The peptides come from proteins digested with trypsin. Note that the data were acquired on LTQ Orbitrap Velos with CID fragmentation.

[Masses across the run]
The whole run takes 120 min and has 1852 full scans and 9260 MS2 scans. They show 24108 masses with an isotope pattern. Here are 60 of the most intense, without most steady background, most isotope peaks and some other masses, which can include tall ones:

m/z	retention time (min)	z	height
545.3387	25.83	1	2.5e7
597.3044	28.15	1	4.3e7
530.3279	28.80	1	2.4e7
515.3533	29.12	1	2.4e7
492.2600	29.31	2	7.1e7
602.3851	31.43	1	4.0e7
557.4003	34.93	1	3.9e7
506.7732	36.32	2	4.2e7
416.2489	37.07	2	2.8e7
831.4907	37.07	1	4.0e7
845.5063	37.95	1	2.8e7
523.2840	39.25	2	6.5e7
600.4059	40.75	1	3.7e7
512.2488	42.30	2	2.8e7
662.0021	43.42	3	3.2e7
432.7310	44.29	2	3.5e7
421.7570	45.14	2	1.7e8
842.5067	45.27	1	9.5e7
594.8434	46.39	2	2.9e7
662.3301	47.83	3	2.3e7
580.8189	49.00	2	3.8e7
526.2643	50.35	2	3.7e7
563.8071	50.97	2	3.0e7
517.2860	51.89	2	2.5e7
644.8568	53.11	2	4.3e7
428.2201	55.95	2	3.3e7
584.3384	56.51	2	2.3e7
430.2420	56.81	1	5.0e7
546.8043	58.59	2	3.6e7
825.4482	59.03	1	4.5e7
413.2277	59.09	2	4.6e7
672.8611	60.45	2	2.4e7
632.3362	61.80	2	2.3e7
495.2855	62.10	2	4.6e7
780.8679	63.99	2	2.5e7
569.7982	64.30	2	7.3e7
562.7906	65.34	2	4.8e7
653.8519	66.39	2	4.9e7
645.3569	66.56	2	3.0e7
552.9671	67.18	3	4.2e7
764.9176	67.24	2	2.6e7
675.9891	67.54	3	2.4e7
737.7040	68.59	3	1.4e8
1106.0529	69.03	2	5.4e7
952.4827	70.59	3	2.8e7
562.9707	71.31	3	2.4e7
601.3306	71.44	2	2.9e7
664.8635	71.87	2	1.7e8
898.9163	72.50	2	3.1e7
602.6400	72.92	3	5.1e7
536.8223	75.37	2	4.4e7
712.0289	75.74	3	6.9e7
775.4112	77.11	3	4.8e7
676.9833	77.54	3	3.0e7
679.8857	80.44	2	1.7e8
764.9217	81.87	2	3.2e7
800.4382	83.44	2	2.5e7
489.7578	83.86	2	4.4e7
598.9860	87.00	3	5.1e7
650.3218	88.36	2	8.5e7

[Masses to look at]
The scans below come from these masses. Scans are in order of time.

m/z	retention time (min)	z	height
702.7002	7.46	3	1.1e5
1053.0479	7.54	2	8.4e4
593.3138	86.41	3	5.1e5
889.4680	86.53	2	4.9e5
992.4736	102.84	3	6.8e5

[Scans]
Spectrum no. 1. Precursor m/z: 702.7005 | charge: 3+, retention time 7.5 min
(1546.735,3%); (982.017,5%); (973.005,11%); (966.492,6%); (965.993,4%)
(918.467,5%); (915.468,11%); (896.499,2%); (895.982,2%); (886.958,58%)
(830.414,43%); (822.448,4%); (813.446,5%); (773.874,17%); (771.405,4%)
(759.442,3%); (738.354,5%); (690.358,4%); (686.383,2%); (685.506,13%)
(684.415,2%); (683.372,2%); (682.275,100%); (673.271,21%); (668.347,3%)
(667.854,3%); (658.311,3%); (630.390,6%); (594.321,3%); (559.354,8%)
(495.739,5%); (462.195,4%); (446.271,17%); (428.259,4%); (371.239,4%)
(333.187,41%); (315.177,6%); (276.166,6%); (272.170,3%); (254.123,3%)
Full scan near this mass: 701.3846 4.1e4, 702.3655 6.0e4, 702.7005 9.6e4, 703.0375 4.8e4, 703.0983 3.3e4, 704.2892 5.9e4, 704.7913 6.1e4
Candidate: AAGDFPVLFIDEAEAILGTR selected as M+1
Confidence: 0.99
Could also be: n/a
Peak annotations:
276.17	y2
315.18	y3-H2O
333.19	y3
428.26	y4-H2O
446.27	y4
462.20	b5
559.35	y5
594.32	y11++
630.39	y6
658.31	b7
667.85	y12++
759.44	y7
771.41	b8
813.45	y8-NH3
822.45	y15++
895.98	y16++
918.47	b9
973.01	y18-H2O++
982.02	y18++
1546.74	b15

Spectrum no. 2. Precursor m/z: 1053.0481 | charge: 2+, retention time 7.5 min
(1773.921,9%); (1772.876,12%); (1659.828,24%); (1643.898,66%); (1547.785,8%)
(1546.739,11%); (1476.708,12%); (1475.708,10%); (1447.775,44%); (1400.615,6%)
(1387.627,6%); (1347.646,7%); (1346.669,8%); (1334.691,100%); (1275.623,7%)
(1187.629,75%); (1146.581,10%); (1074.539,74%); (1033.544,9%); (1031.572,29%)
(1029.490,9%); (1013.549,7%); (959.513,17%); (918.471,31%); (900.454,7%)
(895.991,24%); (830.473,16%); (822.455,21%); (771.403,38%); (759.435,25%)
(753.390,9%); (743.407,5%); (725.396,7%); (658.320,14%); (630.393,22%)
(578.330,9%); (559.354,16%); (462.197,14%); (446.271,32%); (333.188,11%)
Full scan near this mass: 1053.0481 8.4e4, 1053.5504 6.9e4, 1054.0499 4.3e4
Candidate: AAGDFPVLFIDEAEAILGTR
Confidence: 0.99
Could also be: n/a
Peak annotations:
333.19	y3
446.27	y4
462.20	b5
559.35	y5
630.39	y6
658.32	b7
743.41	a8
753.39	b8-H2O
759.44	y7
771.40	b8
822.46	y15++
830.47	y8
895.99	y16++
900.45	b9-H2O
918.47	b9
959.51	y9
1013.55	b10-H2O
1074.54	y10
1146.58	b11
1187.63	y11
1275.62	b12
1334.69	y12
1346.67	b13
1447.78	y13
1475.71	b14
1476.71	b14 iso1
1546.74	b15
1643.90	y15
1659.83	b16

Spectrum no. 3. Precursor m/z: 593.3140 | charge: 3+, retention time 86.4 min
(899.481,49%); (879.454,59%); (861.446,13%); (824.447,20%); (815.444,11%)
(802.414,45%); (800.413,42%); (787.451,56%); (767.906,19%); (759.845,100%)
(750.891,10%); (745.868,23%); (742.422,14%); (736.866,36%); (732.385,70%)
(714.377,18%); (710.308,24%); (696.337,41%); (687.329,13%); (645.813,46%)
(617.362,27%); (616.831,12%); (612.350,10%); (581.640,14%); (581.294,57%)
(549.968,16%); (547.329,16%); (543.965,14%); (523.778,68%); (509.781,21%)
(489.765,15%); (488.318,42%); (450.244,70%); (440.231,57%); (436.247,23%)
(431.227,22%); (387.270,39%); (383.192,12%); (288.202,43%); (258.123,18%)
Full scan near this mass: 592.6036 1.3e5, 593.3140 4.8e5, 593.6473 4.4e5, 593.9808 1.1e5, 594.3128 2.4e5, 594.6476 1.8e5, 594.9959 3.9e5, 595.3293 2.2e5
Candidate: KGEGLVSEVFDETVLR
Confidence: 0.99
Could also be: n/a
Peak annotations:
288.20	y2
387.27	y3
431.23	y7-H2O++
440.23	y7++
450.24	b9++
488.32	y4
489.77	y8++
523.78	b10++
581.29	b11++
617.36	y5
645.81	b12++
687.33	b13-H2O++
696.34	b13++
714.38	y6-H2O
732.39	y6
736.87	b14-H2O++
745.87	b14++
800.41	b8
802.41	b15++
861.45	y7-H2O
879.45	y7
899.48	b9

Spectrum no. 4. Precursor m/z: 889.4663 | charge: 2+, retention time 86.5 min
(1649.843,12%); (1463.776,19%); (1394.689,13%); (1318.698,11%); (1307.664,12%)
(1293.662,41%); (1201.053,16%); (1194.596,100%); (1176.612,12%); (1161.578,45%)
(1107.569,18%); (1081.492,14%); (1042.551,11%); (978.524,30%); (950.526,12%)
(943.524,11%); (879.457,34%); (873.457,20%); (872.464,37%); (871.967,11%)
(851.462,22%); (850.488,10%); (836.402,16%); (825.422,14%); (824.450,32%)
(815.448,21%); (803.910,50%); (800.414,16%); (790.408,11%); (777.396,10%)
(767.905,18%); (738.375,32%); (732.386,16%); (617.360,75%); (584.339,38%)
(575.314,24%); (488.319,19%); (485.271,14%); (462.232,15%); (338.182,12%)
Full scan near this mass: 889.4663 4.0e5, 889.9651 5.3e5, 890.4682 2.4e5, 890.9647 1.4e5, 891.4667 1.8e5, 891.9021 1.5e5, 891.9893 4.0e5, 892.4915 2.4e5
The same neutral mass as scan 3, in a different charge state and at about the same time. Shared peaks include that scan's b8, y4, y5, y6 and y7.
Candidate: KGEGLVSEVFDETVLR
Confidence: 0.99
Could also be: n/a
Peak annotations:
485.27	b5
488.32	y4
584.34	b6
617.36	y5
732.39	y6
800.41	b8
825.42	y15++
879.46	y7
978.52	y8
1107.57	y9
1161.58	b11
1194.60	y10
1293.66	y11
1463.78	y13
1649.84	y15

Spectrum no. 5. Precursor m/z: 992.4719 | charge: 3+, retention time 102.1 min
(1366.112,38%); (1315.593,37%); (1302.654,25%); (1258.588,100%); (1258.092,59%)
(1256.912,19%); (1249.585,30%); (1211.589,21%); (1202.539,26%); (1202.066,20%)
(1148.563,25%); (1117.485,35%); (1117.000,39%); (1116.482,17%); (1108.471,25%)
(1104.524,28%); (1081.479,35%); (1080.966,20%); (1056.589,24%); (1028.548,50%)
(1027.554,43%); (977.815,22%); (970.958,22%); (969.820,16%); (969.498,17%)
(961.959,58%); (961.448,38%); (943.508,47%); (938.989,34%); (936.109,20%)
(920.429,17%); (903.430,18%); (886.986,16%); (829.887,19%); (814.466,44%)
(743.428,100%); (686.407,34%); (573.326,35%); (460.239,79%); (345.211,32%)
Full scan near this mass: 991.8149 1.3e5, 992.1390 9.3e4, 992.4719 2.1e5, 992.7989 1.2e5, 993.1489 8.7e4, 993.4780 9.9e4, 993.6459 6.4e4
Candidate: SEKGSMGFDAATETYVDMIQAGIIDPTK
Confidence: 0.90
Could also be: n/a
Peak annotations:
345.21	y3
460.24	y4
573.33	y5
686.41	y6
743.43	y7
814.47	y8
938.99	y17-H2O++
1081.48	b11
1108.47	b21-NH3++
1117.00	b21++
1202.07	b23++
1249.59	b24-H2O++
1258.59	b24++

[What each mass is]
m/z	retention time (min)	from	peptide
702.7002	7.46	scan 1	AAGDFPVLFIDEAEAILGTR selected as M+1
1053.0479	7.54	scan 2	AAGDFPVLFIDEAEAILGTR
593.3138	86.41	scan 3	KGEGLVSEVFDETVLR
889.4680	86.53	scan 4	KGEGLVSEVFDETVLR
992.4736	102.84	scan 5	SEKGSMGFDAATETYVDMIQAGIIDPTK